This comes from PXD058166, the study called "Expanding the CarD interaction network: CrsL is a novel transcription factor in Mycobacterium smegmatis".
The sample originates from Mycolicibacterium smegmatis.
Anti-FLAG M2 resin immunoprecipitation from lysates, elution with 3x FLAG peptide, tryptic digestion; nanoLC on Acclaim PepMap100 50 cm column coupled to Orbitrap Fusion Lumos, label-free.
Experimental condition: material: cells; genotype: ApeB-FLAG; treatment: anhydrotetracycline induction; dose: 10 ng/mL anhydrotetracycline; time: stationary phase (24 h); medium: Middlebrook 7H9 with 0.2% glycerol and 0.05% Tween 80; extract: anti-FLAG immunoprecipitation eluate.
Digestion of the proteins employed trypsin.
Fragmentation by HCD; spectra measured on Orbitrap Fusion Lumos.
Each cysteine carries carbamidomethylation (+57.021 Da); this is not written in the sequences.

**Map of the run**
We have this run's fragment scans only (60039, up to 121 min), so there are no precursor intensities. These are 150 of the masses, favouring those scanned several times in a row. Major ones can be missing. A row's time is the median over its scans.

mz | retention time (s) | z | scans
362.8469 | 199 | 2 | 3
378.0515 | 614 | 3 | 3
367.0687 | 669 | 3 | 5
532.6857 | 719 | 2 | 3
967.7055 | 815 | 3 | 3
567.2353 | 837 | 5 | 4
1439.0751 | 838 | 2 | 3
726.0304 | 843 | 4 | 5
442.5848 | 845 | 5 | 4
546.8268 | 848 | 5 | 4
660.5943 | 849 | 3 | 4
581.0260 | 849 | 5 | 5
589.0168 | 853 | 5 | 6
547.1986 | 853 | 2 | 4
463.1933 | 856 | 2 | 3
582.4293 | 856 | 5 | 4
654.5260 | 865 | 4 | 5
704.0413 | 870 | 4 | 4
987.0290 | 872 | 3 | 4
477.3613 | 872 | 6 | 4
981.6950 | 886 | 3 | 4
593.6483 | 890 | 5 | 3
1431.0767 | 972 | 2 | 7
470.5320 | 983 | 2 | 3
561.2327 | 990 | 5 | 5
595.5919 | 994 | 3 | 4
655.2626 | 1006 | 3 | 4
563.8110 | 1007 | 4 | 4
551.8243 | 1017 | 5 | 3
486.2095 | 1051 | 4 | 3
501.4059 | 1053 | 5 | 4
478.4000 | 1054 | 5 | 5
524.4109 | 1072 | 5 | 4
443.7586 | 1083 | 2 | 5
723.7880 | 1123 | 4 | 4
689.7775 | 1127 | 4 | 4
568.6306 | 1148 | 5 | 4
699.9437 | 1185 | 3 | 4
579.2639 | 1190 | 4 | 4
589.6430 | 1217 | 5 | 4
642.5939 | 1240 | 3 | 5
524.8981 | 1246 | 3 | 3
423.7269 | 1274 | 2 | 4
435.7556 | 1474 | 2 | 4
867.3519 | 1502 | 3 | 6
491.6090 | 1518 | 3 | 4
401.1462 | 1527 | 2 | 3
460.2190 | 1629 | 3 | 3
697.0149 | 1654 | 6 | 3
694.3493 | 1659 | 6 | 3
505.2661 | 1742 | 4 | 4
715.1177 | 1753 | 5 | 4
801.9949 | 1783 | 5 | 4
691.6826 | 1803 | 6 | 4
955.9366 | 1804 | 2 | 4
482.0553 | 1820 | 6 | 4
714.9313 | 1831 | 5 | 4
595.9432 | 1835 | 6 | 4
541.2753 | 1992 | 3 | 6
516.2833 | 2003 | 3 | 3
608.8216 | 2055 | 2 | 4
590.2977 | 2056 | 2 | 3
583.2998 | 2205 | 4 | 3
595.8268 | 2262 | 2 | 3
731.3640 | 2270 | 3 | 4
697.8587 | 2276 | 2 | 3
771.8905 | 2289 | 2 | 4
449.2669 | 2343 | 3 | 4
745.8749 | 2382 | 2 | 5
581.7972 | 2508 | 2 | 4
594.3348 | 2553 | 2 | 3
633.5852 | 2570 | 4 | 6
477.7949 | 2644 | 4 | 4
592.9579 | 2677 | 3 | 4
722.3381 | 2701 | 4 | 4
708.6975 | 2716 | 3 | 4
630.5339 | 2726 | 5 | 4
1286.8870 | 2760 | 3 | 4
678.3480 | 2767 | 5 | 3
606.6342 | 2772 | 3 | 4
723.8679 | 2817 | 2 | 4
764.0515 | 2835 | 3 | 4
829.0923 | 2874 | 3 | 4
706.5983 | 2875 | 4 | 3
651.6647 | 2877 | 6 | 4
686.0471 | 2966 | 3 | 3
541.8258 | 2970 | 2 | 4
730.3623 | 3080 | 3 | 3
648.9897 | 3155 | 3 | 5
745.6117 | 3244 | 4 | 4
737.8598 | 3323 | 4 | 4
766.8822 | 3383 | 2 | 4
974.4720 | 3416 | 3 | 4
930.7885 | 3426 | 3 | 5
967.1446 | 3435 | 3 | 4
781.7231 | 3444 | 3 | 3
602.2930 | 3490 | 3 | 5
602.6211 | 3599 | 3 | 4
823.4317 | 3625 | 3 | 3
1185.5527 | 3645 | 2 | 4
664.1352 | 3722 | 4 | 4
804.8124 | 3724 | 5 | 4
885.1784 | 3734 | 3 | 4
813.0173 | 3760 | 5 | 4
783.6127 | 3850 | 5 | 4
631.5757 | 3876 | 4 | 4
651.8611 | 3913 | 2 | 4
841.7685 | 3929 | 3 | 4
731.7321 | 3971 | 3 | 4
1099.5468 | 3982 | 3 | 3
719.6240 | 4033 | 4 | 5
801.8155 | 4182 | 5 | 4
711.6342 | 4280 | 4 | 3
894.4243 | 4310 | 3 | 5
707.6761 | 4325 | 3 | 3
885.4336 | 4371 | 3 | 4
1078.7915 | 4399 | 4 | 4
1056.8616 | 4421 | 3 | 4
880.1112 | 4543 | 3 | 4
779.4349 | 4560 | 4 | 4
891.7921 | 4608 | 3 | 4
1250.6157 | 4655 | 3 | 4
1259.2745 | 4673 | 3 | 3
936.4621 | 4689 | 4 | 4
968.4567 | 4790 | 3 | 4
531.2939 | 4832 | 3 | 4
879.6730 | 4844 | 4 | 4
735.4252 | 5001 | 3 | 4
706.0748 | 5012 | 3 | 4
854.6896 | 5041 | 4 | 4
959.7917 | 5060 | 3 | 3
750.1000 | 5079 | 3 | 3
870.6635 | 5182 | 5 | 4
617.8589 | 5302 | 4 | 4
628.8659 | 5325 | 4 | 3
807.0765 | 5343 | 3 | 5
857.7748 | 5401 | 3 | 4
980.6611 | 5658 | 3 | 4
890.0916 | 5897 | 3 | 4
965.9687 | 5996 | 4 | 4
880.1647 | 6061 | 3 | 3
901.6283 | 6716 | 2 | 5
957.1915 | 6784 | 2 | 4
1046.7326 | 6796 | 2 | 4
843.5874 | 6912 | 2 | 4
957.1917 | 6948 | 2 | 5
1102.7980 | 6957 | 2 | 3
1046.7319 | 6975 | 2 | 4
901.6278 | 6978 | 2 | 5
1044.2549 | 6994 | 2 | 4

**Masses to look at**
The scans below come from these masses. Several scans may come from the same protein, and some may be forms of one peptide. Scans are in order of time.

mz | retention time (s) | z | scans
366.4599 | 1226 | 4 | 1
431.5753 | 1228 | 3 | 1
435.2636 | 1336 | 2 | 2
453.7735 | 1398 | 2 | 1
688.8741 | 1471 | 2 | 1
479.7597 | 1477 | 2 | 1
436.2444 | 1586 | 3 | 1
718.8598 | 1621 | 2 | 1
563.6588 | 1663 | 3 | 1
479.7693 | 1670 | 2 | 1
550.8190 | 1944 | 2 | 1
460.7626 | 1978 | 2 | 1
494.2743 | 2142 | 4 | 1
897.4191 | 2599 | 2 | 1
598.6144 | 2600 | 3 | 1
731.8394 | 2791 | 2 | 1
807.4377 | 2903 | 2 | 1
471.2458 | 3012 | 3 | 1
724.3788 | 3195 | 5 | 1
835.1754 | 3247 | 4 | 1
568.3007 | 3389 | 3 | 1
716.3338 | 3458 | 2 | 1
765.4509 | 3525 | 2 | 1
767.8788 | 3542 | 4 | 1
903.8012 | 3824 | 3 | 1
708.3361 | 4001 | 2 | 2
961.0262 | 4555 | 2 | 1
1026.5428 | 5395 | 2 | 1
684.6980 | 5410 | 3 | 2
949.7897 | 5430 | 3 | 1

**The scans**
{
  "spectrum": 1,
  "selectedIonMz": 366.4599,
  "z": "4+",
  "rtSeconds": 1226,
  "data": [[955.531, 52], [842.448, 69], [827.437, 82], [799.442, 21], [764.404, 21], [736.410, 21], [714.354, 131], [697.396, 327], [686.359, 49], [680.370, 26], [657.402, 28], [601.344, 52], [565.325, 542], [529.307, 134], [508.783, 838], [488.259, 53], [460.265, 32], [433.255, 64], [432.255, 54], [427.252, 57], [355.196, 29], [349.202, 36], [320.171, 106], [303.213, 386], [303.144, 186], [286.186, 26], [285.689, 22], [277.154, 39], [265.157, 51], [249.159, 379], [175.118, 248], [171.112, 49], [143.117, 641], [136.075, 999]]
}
Best hit: GLYLYRPAPEKR
Confidence in the match: very strong, 99%
Protein: Pyruvate dehydrogenase E1 component (aceE, A0R0B0)
Peak annotations: 175.12 y1 +R, 303.21 y2 +K, 432.26 y3 +E, 529.31 y4 +P, 265.16 y4^2+, 697.40 y6 +PA, 349.20 y6^2+, 427.25 y7^2+ +R, 508.78 y8^2+ +Y, 565.33 y9^2+ +L, 171.11 b2 +GL, 286.19 y2-NH3, 680.37 y6-NH3, 143.12 a2, 249.16 internal-LY-CO, 277.15 internal-LY, 320.17 internal-YR, 355.20 internal-PEK, 433.26 internal-LYR, 488.26 internal-YRPA, 136.08 imm Y

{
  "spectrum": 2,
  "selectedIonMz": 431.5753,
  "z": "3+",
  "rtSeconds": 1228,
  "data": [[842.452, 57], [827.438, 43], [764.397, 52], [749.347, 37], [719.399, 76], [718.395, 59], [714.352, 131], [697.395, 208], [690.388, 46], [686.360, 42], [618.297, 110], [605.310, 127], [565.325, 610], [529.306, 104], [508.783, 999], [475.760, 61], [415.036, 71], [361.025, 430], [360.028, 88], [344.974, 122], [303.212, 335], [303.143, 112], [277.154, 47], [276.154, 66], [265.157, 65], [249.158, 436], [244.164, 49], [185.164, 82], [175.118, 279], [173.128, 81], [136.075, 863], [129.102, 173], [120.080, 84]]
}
Against scan 1, the neutral mass is about 170.11 Da lighter. Shared peaks include that scan's y1, y2, y4, y4^2+, y6, y8^2+ and y9^2+.
Best hit: YLYRPAPEKR
Confidence in the match: very strong, 99%
Protein: Pyruvate dehydrogenase E1 component (aceE, A0R0B0)
Peak annotations: 175.12 y1 +R, 303.21 y2 +K, 529.31 y4 +PE, 265.16 y4^2+, 697.40 y6 +PA, 508.78 y8^2+ +YR, 565.33 y9^2+ +L, 277.15 b2 +YL, 249.16 a2, 136.08 imm Y

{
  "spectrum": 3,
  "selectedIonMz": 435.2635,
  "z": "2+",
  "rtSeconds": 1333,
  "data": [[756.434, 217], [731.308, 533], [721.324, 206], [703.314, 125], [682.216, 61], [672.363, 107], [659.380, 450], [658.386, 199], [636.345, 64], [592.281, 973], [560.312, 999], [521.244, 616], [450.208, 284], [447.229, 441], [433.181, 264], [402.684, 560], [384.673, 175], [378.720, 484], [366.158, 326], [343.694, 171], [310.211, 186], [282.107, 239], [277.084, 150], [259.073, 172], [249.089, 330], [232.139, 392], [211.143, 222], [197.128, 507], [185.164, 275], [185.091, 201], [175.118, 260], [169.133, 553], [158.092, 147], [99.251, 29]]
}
Best hit: IPVIASNR
Confidence in the match: very strong, 99%
Protein: 2,4-dienoyl-coA reductase (MSMEG_5124, A0R2I2)
Peak annotations: 175.12 y1 +R, 447.23 y4 +ASN, 560.31 y5 +I, 659.38 y6 +V, 756.43 y7 +P, 378.72 y7^2+, 211.14 b2 +IP, 310.21 b3 +V, 158.09 y1-NH3

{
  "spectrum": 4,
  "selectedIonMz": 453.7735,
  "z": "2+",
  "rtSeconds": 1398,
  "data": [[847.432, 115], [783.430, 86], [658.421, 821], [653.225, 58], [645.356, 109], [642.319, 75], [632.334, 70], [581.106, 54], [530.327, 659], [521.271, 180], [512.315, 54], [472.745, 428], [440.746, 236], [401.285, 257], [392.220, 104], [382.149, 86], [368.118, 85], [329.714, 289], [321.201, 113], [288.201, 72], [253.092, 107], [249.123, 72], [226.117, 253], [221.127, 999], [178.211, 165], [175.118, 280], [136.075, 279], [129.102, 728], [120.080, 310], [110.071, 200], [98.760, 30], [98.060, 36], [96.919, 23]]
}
Best hit: TFKELLR
Confidence in the match: very strong, 99%
Protein: Pyruvate dehydrogenase E1 component (aceE, A0R0B0)
Peak annotations: 175.12 y1 +R, 288.20 y2 +L, 401.29 y3 +L, 530.33 y4 +E, 658.42 y5 +K, 329.71 y5^2+, 249.12 b2 +TF, 512.32 y4-H2O, 321.20 y5-NH3^2+, 221.13 a2, 120.08 imm F

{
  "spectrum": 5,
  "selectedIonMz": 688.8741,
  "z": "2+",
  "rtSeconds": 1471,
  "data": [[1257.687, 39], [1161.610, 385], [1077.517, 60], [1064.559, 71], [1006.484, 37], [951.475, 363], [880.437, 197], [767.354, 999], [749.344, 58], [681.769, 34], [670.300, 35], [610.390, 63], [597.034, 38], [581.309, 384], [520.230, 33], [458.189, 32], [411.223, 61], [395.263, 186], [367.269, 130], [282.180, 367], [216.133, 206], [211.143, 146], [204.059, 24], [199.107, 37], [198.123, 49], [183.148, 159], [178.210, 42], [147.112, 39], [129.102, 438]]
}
Best hit: SKPLALPGSDTYK
Confidence in the match: very strong, 99%
Protein: Pyruvate dehydrogenase E1 component (aceE, A0R0B0)
Peak annotations: 147.11 y1 +K, 411.22 y3 +TY, 670.30 y6 +GSD, 767.35 y7 +P, 880.44 y8 +L, 951.48 y9 +A, 1064.56 y10 +L, 1161.61 y11 +P, 581.31 y11^2+, 216.13 b2 +SK, 610.39 b6, 129.10 y1-H2O, 749.34 y7-H2O, 198.12 b2-H2O, 199.11 b2-NH3, 183.15 internal-PL-CO, 211.14 internal-PL, 282.18 internal-PLA, 395.26 internal-PLAL, 458.19 internal-PGSDT

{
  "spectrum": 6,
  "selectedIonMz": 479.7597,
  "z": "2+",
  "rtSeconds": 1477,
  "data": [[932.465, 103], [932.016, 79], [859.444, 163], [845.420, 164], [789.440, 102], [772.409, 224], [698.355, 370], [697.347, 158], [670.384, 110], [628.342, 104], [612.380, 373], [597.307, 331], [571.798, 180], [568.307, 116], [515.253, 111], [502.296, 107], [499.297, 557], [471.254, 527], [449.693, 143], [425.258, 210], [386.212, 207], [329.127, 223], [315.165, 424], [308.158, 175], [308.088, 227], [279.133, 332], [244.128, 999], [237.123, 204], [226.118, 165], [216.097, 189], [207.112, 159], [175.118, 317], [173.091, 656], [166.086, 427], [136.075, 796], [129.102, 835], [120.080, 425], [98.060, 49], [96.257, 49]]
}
Best hit: VSCLLNPR
Confidence in the match: very strong, 99%
Protein: 2,4-dienoyl-coA reductase (MSMEG_5124, A0R2I2)
Peak annotations: 175.12 y1 +R, 386.21 y3 +NP, 499.30 y4 +L, 612.38 y5 +L, 772.41 y6 +C, 859.44 y7 +S, 329.13 b3-H2O

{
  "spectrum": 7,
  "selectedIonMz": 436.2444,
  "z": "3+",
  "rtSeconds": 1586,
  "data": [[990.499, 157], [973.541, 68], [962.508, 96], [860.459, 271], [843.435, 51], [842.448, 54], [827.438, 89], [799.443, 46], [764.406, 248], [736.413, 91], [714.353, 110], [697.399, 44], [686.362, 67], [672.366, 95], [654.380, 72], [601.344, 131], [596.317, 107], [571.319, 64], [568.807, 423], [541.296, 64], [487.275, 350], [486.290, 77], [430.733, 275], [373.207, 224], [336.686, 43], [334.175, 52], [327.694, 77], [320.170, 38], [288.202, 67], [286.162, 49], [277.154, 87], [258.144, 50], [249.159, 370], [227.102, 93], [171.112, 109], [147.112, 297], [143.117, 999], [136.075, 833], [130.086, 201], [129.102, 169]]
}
Against scan 1, the neutral mass is about 156.10 Da lighter. Shared peaks include scan 1's b2. Moved by the same mass, divided by the ion's charge: scan 1's y2 to 147.11 (y1 here), y4 to 373.21 (y3 here), y6 to 541.30 (y5 here), y8^2+ to 430.73 (y7^2+ here), y9^2+ to 487.28 (y8^2+ here).
Best hit: GLYLYRPAPEK
Confidence in the match: very strong, 99%
Protein: Pyruvate dehydrogenase E1 component (aceE, A0R0B0)
Peak annotations: 147.11 y1 +K, 373.21 y3 +PE, 541.30 y5 +PA, 697.40 y6 +R, 860.46 y7 +Y, 430.73 y7^2+, 973.54 y8 +L, 487.28 y8^2+, 568.81 y9^2+ +Y, 171.11 b2 +GL, 334.18 b3 +Y, 129.10 y1-H2O, 130.09 y1-NH3, 258.14 y2-H2O, 842.45 y7-H2O, 843.44 y7-NH3, 143.12 a2, 227.10 internal-PE, 249.16 internal-LY-CO, 277.15 internal-LY, 320.17 internal-YR, 596.32 internal-YLYR, 136.08 imm Y

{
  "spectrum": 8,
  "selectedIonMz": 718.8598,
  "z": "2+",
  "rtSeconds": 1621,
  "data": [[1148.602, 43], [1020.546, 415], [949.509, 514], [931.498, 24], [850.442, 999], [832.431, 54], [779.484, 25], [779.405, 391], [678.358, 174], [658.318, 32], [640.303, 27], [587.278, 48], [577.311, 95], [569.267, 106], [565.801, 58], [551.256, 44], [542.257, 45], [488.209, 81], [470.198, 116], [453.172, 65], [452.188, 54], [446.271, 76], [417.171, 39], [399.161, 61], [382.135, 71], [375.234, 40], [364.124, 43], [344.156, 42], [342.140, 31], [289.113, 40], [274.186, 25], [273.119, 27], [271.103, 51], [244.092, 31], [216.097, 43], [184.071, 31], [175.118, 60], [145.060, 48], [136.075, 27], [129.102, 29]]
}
Best hit: GSGSQAVATTMATVR
Confidence in the match: very strong, 99%
Protein: Pyruvate dehydrogenase E1 component (aceE, A0R0B0)
Peak annotations: 175.12 y1 +R, 274.19 y2 +V, 375.23 y3 +T, 446.27 y4 +A, 577.31 y5 +M, 678.36 y6 +T, 779.41 y7 +T, 850.44 y8 +A, 949.51 y9 +V, 1020.55 y10 +A, 1148.60 y11 +Q, 145.06 b2 +GS, 289.11 b4 +GS, 417.17 b5 +Q, 488.21 b6 +A, 587.28 b7 +V, 658.32 b8 +A, 832.43 y8-H2O, 931.50 y9-H2O, 565.80 y11-H2O^2+, 184.07 b3-H2O, 271.10 b4-H2O, 399.16 b5-H2O, 470.20 b6-H2O, 569.27 b7-H2O, 640.30 b8-H2O, 216.10 internal-SQ, 273.12 internal-GSQ, 344.16 internal-GSQA

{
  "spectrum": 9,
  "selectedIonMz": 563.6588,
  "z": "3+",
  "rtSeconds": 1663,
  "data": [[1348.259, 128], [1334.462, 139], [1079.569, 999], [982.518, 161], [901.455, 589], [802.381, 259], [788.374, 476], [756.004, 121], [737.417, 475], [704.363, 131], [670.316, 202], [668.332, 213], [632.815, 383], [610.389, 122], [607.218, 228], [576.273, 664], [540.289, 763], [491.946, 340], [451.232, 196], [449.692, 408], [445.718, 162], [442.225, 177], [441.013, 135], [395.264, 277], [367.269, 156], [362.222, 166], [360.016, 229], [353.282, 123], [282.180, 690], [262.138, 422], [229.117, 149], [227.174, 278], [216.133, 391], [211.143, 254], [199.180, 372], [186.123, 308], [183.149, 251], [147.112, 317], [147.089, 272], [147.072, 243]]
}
Compared with scan 5, the neutral mass is about 312.22 Da heavier. Recurring here: scan 5's b2, b6 and y1. Moved by the same mass, divided by the ion's charge: scan 5's y6 to 982.52 (y9 here), y7 to 1079.57 (y10 here), y11^2+ to 737.42 (y14^2+ here).
Best hit: SKPLALPGSDTYKALK
Confidence in the match: strong, 90%
Protein: Pyruvate dehydrogenase E1 component (aceE, A0R0B0)
Peak annotations: 147.11 y1 +K, 362.22 y6^2+, 982.52 y9 +GSD, 1079.57 y10 +P, 540.29 y10^2+, 737.42 y14^2+, 491.95 y14^3+, 216.13 b2 +SK, 610.39 b6, 282.18 internal-PLA, 395.26 internal-PLAL

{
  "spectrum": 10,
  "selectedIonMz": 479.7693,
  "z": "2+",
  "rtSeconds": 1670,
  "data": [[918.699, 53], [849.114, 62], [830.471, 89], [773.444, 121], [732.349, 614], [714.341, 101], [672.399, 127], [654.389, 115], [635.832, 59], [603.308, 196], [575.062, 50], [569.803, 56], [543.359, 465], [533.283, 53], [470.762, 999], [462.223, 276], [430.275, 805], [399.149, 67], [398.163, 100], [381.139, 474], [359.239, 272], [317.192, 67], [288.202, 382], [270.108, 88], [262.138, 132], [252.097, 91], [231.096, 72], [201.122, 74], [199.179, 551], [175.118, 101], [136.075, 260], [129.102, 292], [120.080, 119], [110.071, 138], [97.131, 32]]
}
Best hit: QGTELAARL
Confidence in the match: very strong, 99%
Protein: 2,4-dienoyl-coA reductase (MSMEG_5124, A0R2I2)
Peak annotations: 288.20 y2 +RL, 359.24 y3 +A, 430.28 y4 +A, 543.36 y5 +L, 672.40 y6 +E, 773.44 y7 +T, 830.47 y8 +G, 654.39 y6-H2O, 270.11 b3-NH3, 398.16 b4-H2O, 399.15 b4-NH3, 470.76 p-H2O^2+, 231.10 internal-TE

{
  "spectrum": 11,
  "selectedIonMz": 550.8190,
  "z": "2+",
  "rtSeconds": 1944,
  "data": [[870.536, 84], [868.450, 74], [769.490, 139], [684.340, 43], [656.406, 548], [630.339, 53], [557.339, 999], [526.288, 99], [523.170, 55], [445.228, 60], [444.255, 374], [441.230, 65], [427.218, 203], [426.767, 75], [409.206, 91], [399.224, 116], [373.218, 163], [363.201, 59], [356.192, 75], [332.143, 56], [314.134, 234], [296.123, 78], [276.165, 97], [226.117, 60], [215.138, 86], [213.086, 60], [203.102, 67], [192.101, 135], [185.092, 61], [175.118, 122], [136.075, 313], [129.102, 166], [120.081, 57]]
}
Best hit: ETTLVLAPTR
Confidence in the match: very strong, 99%
Protein: 2,4-dienoyl-coA reductase (MSMEG_5124, A0R2I2)
Peak annotations: 175.12 y1 +R, 276.17 y2 +T, 373.22 y3 +P, 444.26 y4 +A, 557.34 y5 +L, 656.41 y6 +V, 769.49 y7 +L, 870.54 y8 +T, 332.14 b3 +ETT, 445.23 b4 +L, 356.19 y3-NH3, 426.77 y8-H2O^2+, 213.09 b2-H2O, 314.13 b3-H2O, 427.22 b4-H2O, 526.29 b5-H2O, 203.10 a2, 215.14 internal-TL

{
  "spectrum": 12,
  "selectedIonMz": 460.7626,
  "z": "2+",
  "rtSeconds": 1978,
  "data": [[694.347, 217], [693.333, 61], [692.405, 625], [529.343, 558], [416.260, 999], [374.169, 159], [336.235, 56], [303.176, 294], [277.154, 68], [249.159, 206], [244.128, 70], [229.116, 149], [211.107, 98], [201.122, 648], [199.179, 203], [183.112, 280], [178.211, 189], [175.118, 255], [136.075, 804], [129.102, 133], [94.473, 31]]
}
Best hit: EVYLLQR
Confidence in the match: very strong, 99%
Protein: 2,4-dienoyl-coA reductase (MSMEG_5124, A0R2I2)
Peak annotations: 175.12 y1 +R, 303.18 y2 +Q, 416.26 y3 +L, 529.34 y4 +L, 692.41 y5 +Y, 229.12 b2 +EV, 211.11 b2-H2O, 374.17 b3-H2O, 201.12 a2, 249.16 internal-YL-CO, 277.15 internal-YL, 136.08 imm Y

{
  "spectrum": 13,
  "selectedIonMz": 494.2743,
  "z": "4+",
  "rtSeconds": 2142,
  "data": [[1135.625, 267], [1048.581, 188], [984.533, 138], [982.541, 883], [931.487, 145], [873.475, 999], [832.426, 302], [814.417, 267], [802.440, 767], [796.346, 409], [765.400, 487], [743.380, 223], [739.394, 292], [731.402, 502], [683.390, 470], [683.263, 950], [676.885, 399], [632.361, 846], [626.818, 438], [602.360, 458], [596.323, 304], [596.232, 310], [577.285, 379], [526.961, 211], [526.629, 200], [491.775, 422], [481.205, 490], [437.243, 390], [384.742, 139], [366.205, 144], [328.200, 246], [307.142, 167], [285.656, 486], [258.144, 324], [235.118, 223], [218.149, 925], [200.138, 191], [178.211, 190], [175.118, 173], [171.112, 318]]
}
Best hit: GIEPHVIGGAAVAAELDAKR
Confidence in the match: strong, 90%
Protein: 2,4-dienoyl-coA reductase (MSMEG_5124, A0R2I2)
Peak annotations: 175.12 y1 +R, 602.36 y5, 731.40 y6 +E, 366.21 y6^2+, 802.44 y7 +A, 873.48 y8 +A, 437.24 y8^2+, 526.63 y16^3+, 171.11 b2 +GI, 526.96 y16^3+ isotope
Another precursor seems to contribute: CLKAPILSDSSCK, charge 3, m/z 493.58; its peaks: 307.14 y2, 481.21 y4, 596.23 y5, 683.26 y6, 683.39 b6, 796.35 y7

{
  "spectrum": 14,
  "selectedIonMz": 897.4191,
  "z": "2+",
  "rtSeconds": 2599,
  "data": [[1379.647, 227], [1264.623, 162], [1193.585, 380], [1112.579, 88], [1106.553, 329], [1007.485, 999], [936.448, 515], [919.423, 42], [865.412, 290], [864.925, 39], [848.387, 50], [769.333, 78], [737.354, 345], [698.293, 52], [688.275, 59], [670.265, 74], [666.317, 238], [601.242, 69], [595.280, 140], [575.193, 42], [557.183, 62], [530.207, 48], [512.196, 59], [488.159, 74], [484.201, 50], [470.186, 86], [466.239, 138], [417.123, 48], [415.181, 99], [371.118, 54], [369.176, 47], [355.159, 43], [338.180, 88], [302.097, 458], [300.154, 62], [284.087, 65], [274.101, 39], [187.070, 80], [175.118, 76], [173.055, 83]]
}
Best hit: DGEIDASVAAQAAEQYR
Confidence in the match: very strong, 99%
Protein: Pyruvate dehydrogenase E1 component (aceE, A0R0B0)
Peak annotations: 175.12 y1 +R, 338.18 y2 +Y, 466.24 y3 +Q, 595.28 y4 +E, 666.32 y5 +A, 737.35 y6 +A, 865.41 y7 +Q, 936.45 y8 +A, 1007.49 y9 +A, 1106.55 y10 +V, 1193.59 y11 +S, 1264.62 y12 +A, 1379.65 y13 +D, 173.06 b2 +DG, 302.10 b3 +E, 415.18 b4 +I, 530.21 b5 +D, 601.24 b6 +A, 688.28 b7 +S, 848.39 y7-NH3, 919.42 y8-NH3, 284.09 b3-H2O, 512.20 b5-H2O, 670.27 b7-H2O, 769.33 b8-H2O, 274.10 a3, 187.07 internal-GE, 300.15 internal-GEI

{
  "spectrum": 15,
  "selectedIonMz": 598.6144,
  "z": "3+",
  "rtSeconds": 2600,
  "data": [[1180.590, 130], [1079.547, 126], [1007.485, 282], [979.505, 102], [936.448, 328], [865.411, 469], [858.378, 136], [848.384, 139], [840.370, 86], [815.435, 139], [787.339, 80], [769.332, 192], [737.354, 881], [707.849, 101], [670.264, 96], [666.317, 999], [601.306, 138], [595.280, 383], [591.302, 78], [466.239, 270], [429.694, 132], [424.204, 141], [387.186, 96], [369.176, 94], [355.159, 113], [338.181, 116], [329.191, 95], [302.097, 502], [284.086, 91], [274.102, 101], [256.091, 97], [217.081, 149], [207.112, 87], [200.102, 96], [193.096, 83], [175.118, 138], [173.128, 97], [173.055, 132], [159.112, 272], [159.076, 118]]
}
Same neutral mass as scan 14, at another charge and at about the same time. Shared peaks include that scan's y2, y3, y4, y5, y6, y7, y8 and y9.
Best hit: DGEIDASVAAQAAEQYR
Confidence in the match: very strong, 99%
Protein: Pyruvate dehydrogenase E1 component (aceE, A0R0B0)
Peak annotations: 175.12 y1 +R, 338.18 y2 +Y, 466.24 y3 +Q, 595.28 y4 +E, 666.32 y5 +A, 737.35 y6 +A, 369.18 y6^2+, 865.41 y7 +Q, 936.45 y8 +A, 1007.49 y9 +A, 173.06 b2 +DG, 302.10 b3 +E, 787.34 b8, 858.38 b9 +A, 848.38 y7-NH3, 424.20 y7-H2O^2+, 284.09 b3-H2O, 670.26 b7-H2O, 769.33 b8-H2O, 840.37 b9-H2O, 274.10 a3, 159.08 internal-AS, 200.10 internal-AQ, 387.19 internal-IDAS

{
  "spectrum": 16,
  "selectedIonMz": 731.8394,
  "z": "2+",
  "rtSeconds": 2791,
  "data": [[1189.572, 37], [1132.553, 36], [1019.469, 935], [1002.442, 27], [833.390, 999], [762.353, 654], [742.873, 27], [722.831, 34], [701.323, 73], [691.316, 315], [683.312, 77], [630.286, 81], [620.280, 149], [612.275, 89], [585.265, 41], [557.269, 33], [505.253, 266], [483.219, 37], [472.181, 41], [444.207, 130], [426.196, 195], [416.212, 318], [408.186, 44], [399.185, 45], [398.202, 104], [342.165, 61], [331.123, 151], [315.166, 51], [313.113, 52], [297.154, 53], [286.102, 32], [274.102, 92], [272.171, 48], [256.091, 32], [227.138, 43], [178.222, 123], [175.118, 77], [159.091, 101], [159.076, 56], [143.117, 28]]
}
Best hit: TGDGLWAAADQMAR
Confidence in the match: very strong, 99%
Protein: Pyruvate dehydrogenase E1 component (aceE, A0R0B0)
Peak annotations: 175.12 y1 +R, 505.25 y4 +QMA, 620.28 y5 +D, 691.32 y6 +A, 762.35 y7 +A, 833.39 y8 +A, 1019.47 y9 +W, 1132.55 y10 +L, 1189.57 y11 +G, 159.08 b2 +TG, 274.10 b3 +D, 331.12 b4 +G, 444.21 b5 +L, 630.29 b6 +W, 701.32 b7 +A, 1002.44 y9-NH3, 256.09 b3-H2O, 313.11 b4-H2O, 426.20 b5-H2O, 612.28 b6-H2O, 683.31 b7-H2O, 416.21 a5, 722.83 p-H2O^2+, 159.09 imm W

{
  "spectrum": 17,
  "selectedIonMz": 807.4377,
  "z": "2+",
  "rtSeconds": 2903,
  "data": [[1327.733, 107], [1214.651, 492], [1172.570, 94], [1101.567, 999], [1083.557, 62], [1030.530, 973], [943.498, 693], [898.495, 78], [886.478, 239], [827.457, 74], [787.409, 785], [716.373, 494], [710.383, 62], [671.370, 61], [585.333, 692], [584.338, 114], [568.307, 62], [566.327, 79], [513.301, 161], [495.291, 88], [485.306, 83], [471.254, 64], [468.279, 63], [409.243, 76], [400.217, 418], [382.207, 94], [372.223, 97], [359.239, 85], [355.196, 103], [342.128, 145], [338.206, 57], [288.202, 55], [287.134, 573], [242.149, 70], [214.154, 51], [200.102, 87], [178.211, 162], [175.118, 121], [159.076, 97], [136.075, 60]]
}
Best hit: SAQILASGVAMPEALR
Confidence in the match: very strong, 99%
Protein: Pyruvate dehydrogenase E1 component (aceE, A0R0B0)
Peak annotations: 175.12 y1 +R, 288.20 y2 +L, 359.24 y3 +A, 585.33 y5 +PE, 716.37 y6 +M, 787.41 y7 +A, 886.48 y8 +V, 943.50 y9 +G, 1030.53 y10 +S, 1101.57 y11 +A, 1214.65 y12 +L, 1327.73 y13 +I, 159.08 b2 +SA, 287.13 b3 +Q, 400.22 b4 +I, 513.30 b5 +L, 584.34 b6 +A, 671.37 b7 +S, 827.46 b9 +GV, 898.50 b10 +A, 471.25 y4-NH3, 568.31 y5-NH3, 1083.56 y11-H2O, 382.21 b4-H2O, 495.29 b5-H2O, 566.33 b6-H2O, 710.38 b8-H2O, 372.22 a4, 485.31 a5, 200.10 internal-AQ, 214.15 internal-QI-CO, 242.15 internal-QI

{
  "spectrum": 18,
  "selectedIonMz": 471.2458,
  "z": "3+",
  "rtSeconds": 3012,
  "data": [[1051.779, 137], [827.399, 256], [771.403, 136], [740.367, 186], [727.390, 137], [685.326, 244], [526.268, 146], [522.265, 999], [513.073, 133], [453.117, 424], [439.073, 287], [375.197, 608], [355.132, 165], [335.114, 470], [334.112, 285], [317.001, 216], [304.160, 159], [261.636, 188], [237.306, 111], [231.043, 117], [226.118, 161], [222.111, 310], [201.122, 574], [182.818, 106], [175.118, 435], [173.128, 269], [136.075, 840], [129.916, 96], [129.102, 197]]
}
Best hit: DIDKLAAYFAER
Confidence in the match: very strong, 99%
Protein: 2,4-dienoyl-coA reductase (MSMEG_5124, A0R2I2)
Peak annotations: 175.12 y1 +R, 304.16 y2 +E, 375.20 y3 +A, 522.27 y4 +F, 261.64 y4^2+, 685.33 y5 +Y, 827.40 y7 +AA, 727.39 b7, 201.12 a2, 136.08 imm Y

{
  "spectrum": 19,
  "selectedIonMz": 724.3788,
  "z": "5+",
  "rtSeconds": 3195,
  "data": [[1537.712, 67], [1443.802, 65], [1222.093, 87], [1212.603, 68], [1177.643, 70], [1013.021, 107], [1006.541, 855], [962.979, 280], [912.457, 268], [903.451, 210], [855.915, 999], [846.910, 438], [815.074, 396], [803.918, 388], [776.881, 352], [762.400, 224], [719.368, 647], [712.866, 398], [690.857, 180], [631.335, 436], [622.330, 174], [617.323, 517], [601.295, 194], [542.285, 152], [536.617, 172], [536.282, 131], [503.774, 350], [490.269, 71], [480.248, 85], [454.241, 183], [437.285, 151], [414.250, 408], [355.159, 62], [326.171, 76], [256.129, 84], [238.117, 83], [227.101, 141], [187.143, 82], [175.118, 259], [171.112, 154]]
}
Best hit: AVPEQIRPWVPGTYVTLGTDGFGFSDTRPAARR
Confidence in the match: strong, 90%
Protein: Pyruvate dehydrogenase E1 component (aceE, A0R0B0)
Peak annotations: 175.12 y1 +R, 414.25 y7^2+, 617.32 y11^2+, 690.86 y12^2+ +F, 719.37 y13^2+ +G, 776.88 y14^2+ +D, 855.92 y16^2+ +GT, 912.46 y17^2+ +L, 962.98 y18^2+ +T, 171.11 b2 +AV, 846.91 y16-H2O^2+, 903.45 y17-H2O^2+, 227.10 internal-PE, 238.12 internal-PGT-H2O, 256.13 internal-PGT, 326.17 internal-VPE, 355.16 internal-PEQ

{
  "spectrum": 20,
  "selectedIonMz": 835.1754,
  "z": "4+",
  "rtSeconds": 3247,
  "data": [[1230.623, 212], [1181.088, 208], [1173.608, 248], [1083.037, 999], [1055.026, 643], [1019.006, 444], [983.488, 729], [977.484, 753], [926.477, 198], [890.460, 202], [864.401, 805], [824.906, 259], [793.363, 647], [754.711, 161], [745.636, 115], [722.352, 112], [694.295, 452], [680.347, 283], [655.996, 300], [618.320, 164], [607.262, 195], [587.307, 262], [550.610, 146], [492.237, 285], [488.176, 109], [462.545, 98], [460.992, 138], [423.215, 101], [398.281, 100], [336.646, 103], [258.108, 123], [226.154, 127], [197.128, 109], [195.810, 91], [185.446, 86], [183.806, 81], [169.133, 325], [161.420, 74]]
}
Best hit: LRHPDEPAGTPHVTSALADAAGPVIAVSDWMR
Confidence in the match: strong, 90%
Protein: Pyruvate dehydrogenase E1 component (aceE, A0R0B0)
Peak annotations: 492.24 y3 +WMR, 607.26 y4 +D, 694.30 y5 +S, 793.36 y6 +V, 864.40 y7 +A, 977.48 y8 +I, 1173.61 y10 +PV, 587.31 y10^2+, 1230.62 y11 +G, 423.22 b7^2+, 890.46 b17^2+, 983.49 b19^2+ +AD, 656.00 b19^3+, 1019.01 b20^2+ +A, 1083.04 b22^2+ +AG, 754.71 b23^3+ +P, 1181.09 b24^2+ +V, 824.91 b16-H2O^2+, 169.13 internal-PV-CO, 197.13 internal-PV, 258.11 internal-ADA

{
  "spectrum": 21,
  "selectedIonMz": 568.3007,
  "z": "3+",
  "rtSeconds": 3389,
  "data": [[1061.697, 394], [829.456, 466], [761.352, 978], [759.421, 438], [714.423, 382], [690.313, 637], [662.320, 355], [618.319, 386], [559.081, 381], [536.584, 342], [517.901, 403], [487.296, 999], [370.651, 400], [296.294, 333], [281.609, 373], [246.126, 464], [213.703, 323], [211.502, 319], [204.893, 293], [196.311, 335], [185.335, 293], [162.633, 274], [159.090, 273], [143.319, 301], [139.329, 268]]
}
Best hit: RGEFEAALDNLGAALR
Confidence in the match: strong, 90%
Protein: Tetratricopeptide repeat family protein (MSMEG_4339, A0R0C6)
Peak annotations: 487.30 y5, 714.42 y7 +NL, 829.46 y8 +D, 690.31 b6, 761.35 b7 +A, 662.32 a6

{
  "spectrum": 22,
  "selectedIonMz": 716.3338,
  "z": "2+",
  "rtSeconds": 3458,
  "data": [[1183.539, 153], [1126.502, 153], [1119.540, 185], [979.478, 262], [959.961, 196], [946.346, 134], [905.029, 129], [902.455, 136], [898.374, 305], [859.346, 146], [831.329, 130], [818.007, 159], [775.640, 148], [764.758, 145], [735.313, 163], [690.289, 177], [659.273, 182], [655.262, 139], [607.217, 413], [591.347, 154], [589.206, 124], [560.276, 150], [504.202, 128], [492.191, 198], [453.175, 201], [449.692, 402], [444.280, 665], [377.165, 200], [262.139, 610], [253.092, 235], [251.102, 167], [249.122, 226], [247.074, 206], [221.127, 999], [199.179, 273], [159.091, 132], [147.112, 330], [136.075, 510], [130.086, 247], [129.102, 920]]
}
Best hit: TFGM[+15.9949]DSWFPSLK
Confidence in the match: very strong, 99%
Protein: Pyruvate dehydrogenase E1 component (aceE, A0R0B0)
Peak annotations: 147.11 y1 +K, 444.28 y4 +PSL, 591.35 y5 +F, 979.48 y8 +DSW, 1183.54 y10 +GM[+15.9949], 249.12 b2 +TF, 453.18 b4 +GM[+15.9949], 129.10 y1-H2O, 130.09 y1-NH3, 1119.54 y10-CH4SO, 504.20 b5-CH4SO, 221.13 a2, 159.09 imm W

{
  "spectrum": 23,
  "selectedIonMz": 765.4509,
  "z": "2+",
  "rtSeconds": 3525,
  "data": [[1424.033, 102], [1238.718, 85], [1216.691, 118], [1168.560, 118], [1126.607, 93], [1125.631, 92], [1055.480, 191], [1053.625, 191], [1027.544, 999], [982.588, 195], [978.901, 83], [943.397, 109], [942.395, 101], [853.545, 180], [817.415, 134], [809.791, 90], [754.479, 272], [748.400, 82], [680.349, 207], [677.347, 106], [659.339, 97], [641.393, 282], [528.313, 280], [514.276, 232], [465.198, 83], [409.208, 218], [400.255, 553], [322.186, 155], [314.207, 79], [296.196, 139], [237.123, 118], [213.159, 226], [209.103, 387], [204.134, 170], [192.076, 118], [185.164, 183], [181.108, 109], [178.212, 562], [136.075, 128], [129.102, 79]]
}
Best hit: VLTYAEVILGAPVGK
Confidence in the match: very strong, 99%
Protein: 2,4-dienoyl-coA reductase (MSMEG_5124, A0R2I2)
Peak annotations: 204.13 y2 +GK, 400.26 y4 +PV, 528.31 y6 +GA, 641.39 y7 +L, 754.48 y8 +I, 853.55 y9 +V, 982.59 y10 +E, 1053.63 y11 +A, 1216.69 y12 +Y, 213.16 b2 +VL, 314.21 b3 +T, 677.35 b6 +YAE, 129.10 y1-H2O, 296.20 b3-H2O, 659.34 b6-H2O, 185.16 a2, 465.20 internal-TYAE, 136.08 imm Y

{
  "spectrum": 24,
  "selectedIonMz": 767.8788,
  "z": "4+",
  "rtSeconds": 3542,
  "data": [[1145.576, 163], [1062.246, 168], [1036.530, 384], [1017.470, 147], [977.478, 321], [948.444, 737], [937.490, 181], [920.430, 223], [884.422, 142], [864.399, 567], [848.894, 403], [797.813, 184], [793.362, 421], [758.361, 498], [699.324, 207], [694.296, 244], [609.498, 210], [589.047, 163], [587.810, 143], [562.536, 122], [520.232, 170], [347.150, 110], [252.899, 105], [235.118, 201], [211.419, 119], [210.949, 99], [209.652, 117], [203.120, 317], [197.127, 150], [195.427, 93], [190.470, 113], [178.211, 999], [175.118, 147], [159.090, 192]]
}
Against scan 20, the neutral mass is about 269.19 Da lighter. Recurring here: scan 20's y5, y6, y7 and y8. Moved by the same mass, divided by the ion's charge: that scan's b19^2+ to 848.89 (b17^2+ here), b20^2+ to 884.42 (b18^2+ here), b22^2+ to 948.44 (b20^2+ here).
Best hit: HPDEPAGTPHVTSALADAAGPVIAVSDWMR
Confidence in the match: strong, 90%
Protein: Pyruvate dehydrogenase E1 component (aceE, A0R0B0)
Peak annotations: 175.12 y1 +R, 694.30 y5, 793.36 y6 +V, 864.40 y7 +A, 977.48 y8 +I, 235.12 b2 +HP, 520.23 b10^2+, 699.32 b14^2+, 848.89 b17^2+ +LAD, 884.42 b18^2+ +A, 948.44 b20^2+ +AG, 197.13 internal-PV, 159.09 imm W

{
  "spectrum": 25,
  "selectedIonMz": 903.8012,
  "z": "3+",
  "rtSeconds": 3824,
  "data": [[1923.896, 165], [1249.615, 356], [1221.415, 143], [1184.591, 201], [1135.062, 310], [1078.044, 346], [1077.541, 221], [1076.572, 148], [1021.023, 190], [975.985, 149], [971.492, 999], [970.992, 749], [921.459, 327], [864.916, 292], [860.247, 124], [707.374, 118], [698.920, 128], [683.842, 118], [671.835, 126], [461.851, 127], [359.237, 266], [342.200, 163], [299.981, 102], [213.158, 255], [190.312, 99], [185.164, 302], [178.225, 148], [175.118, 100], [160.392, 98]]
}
Best hit: VLEVDNVVICAGQEPVRDLEDALR
Confidence in the match: strong, 90%
Protein: 2,4-dienoyl-coA reductase (MSMEG_5124, A0R2I2)
Peak annotations: 175.12 y1 +R, 359.24 y3 +AL, 864.92 y15^2+, 921.46 y16^2+ +I, 970.99 y17^2+ +V, 1077.54 y19^2+ +NV, 1135.06 y20^2+ +D, 1184.59 y21^2+ +V, 213.16 b2 +VL, 342.20 b3 +E, 185.16 a2, 971.49 y17^2+ isotope, 1078.04 y19^2+ isotope

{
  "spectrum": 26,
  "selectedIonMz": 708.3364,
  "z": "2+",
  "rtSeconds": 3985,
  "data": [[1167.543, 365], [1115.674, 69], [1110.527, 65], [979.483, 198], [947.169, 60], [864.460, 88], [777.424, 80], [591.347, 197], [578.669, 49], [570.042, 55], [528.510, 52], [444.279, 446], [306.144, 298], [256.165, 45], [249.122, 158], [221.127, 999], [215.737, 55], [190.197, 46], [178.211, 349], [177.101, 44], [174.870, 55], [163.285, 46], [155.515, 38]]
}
Against scan 22, this peptide measures about 15.99 Da lighter. Shared peaks include that scan's b2, y4, y5 and y8. Moved by the same mass: that scan's y10 to 1167.54.
Best hit: TFGMDSWFPSLK
Confidence in the match: very strong, 99%
Protein: Pyruvate dehydrogenase E1 component (aceE, A0R0B0)
Peak annotations: 444.28 y4, 591.35 y5 +F, 777.42 y6 +W, 864.46 y7 +S, 979.48 y8 +D, 1110.53 y9 +M, 1167.54 y10 +G, 249.12 b2 +TF, 306.14 b3 +G, 221.13 a2

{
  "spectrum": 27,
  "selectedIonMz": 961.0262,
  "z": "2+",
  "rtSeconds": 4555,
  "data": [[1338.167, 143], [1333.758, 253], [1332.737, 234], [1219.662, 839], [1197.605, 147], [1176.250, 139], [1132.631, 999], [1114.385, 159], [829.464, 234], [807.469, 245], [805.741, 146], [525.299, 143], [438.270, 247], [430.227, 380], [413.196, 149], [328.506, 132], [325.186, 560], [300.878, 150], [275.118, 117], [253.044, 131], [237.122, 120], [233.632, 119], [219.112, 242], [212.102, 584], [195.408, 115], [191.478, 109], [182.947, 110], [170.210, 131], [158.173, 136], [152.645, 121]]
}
Best hit: TYPNLLSPLDLGFTTLR
Confidence in the match: strong, 90%
Protein: 2,4-dienoyl-coA reductase (MSMEG_5124, A0R2I2)
Peak annotations: 807.47 y7, 1132.63 y10 +PLD, 1219.66 y11 +S, 1332.74 y12 +L, 237.12 a2, 325.19 internal-PNL, 438.27 internal-PNLL, 525.30 internal-PNLLS

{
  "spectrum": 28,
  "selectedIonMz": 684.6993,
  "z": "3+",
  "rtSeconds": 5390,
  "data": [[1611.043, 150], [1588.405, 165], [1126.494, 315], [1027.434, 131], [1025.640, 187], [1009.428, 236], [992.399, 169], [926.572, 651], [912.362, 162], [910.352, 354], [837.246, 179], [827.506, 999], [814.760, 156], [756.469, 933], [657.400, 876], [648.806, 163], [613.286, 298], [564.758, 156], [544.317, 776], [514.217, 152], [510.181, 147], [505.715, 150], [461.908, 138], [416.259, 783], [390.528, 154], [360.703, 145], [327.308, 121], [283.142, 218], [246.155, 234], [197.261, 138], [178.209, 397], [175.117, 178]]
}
Best hit: YFNTDAESVVVAVLQGLAR
Confidence in the match: very strong, 99%
Protein: Pyruvate dehydrogenase E1 component (aceE, A0R0B0)
Peak annotations: 175.12 y1 +R, 246.16 y2 +A, 416.26 y4 +GL, 544.32 y5 +Q, 657.40 y6 +L, 756.47 y7 +V, 827.51 y8 +A, 926.57 y9 +V, 1025.64 y10 +V, 1027.43 b9, 1126.49 b10 +V, 910.35 b8-H2O, 1009.43 b9-H2O, 283.14 a2

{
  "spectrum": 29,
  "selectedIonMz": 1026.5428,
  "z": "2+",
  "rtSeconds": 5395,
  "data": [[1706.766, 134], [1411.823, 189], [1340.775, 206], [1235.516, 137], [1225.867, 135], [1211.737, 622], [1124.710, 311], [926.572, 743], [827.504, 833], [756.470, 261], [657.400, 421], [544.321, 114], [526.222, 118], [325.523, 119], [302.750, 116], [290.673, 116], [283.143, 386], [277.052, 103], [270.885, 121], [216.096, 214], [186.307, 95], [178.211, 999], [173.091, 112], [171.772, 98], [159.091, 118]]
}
The same neutral mass as scan 28, in a different charge state and at about the same time. Shared peaks include that scan's y5, y6, y7, y8 and y9.
Best hit: YFNTDAESVVVAVLQGLAR
Confidence in the match: very strong, 99%
Protein: Pyruvate dehydrogenase E1 component (aceE, A0R0B0)
Peak annotations: 544.32 y5, 657.40 y6 +L, 756.47 y7 +V, 827.50 y8 +A, 926.57 y9 +V, 1124.71 y11 +VV, 1211.74 y12 +S, 1340.78 y13 +E, 1411.82 y14 +A, 526.22 b4, 283.14 a2, 216.10 internal-NT

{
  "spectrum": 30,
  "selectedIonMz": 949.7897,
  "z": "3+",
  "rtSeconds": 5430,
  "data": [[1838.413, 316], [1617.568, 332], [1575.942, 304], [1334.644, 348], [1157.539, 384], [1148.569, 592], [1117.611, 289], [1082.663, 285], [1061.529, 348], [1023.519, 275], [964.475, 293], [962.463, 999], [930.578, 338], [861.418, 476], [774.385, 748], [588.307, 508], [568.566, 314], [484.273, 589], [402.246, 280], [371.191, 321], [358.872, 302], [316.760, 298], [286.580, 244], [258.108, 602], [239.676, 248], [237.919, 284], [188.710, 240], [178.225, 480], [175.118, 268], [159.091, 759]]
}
Best hit: AADLLASDWDVAADVWSVTSWGELNR
Confidence in the match: very strong, 99%
Protein: Pyruvate dehydrogenase E1 component (aceE, A0R0B0)
Peak annotations: 175.12 y1 +R, 402.25 y3 +LN, 588.31 y5 +GE, 774.39 y6 +W, 861.42 y7 +S, 962.46 y8 +T, 1061.53 y9 +V, 1148.57 y10 +S, 1334.64 y11 +W, 258.11 b3 +AAD, 371.19 b4 +L, 484.27 b5 +L, 1157.54 b11, 159.09 imm W

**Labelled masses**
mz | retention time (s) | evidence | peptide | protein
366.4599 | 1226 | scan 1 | GLYLYRPAPEKR | aceE
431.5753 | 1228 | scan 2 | YLYRPAPEKR | aceE
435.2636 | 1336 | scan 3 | IPVIASNR | 2,4-dienoyl-coA reductase (A0R2I2)
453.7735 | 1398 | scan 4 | TFKELLR | aceE
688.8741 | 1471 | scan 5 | SKPLALPGSDTYK | aceE
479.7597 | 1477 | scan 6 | VSCLLNPR | 2,4-dienoyl-coA reductase (A0R2I2)
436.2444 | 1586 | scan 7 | GLYLYRPAPEK | aceE
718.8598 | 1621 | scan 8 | GSGSQAVATTMATVR | aceE
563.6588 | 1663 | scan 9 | SKPLALPGSDTYKALK | aceE
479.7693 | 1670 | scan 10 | QGTELAARL | 2,4-dienoyl-coA reductase (A0R2I2)
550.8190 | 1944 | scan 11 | ETTLVLAPTR | 2,4-dienoyl-coA reductase (A0R2I2)
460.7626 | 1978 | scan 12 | EVYLLQR | 2,4-dienoyl-coA reductase (A0R2I2)
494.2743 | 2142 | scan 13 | GIEPHVIGGAAVAAELDAKR | 2,4-dienoyl-coA reductase (A0R2I2)
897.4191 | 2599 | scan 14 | DGEIDASVAAQAAEQYR | aceE
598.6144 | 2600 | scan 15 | DGEIDASVAAQAAEQYR | aceE
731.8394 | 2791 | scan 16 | TGDGLWAAADQMAR | aceE
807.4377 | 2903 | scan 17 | SAQILASGVAMPEALR | aceE
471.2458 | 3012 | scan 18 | DIDKLAAYFAER | 2,4-dienoyl-coA reductase (A0R2I2)
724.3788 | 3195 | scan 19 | AVPEQIRPWVPGTYVTLGTDGFGFSDTRPAARR | aceE
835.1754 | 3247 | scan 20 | LRHPDEPAGTPHVTSALADAAGPVIAVSDWMR | aceE
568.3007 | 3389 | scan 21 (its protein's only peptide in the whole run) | RGEFEAALDNLGAALR | Tetratricopeptide repeat family protein (A0R0C6) (rests on one peptide)
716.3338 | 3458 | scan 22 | TFGM[+15.9949]DSWFPSLK | aceE
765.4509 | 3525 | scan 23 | VLTYAEVILGAPVGK | 2,4-dienoyl-coA reductase (A0R2I2)
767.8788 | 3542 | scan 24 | HPDEPAGTPHVTSALADAAGPVIAVSDWMR | aceE
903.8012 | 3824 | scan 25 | VLEVDNVVICAGQEPVRDLEDALR | 2,4-dienoyl-coA reductase (A0R2I2)
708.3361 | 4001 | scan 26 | TFGMDSWFPSLK | aceE
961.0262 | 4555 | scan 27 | TYPNLLSPLDLGFTTLR | 2,4-dienoyl-coA reductase (A0R2I2)
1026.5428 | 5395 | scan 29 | YFNTDAESVVVAVLQGLAR | aceE
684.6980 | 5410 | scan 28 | YFNTDAESVVVAVLQGLAR | aceE
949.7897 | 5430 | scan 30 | AADLLASDWDVAADVWSVTSWGELNR | aceE

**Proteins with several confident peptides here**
- Scans 1, 2, 4, 5, 7, 8, 9, 14, 15, 16, 17, 19, 20, 22, 24, 26, 28, 29 and 30: 16 peptides of Pyruvate dehydrogenase E1 component (aceE, A0R0B0). These scans cover residues 503-518, 520-541, 559-570, 641-654, 747-758, 761-802 and 812-912 of its 929 residues.
- Scans 3, 6, 10, 11, 12, 13, 18, 23, 25 and 27: 10 peptides of 2,4-dienoyl-coA reductase (MSMEG_5124, A0R2I2). These scans cover residues 2-18, 36-47, 282-289, 352-359, 363-372, 481-495, 553-559, 614-637, 640-659 and 663-671 of its 671 residues.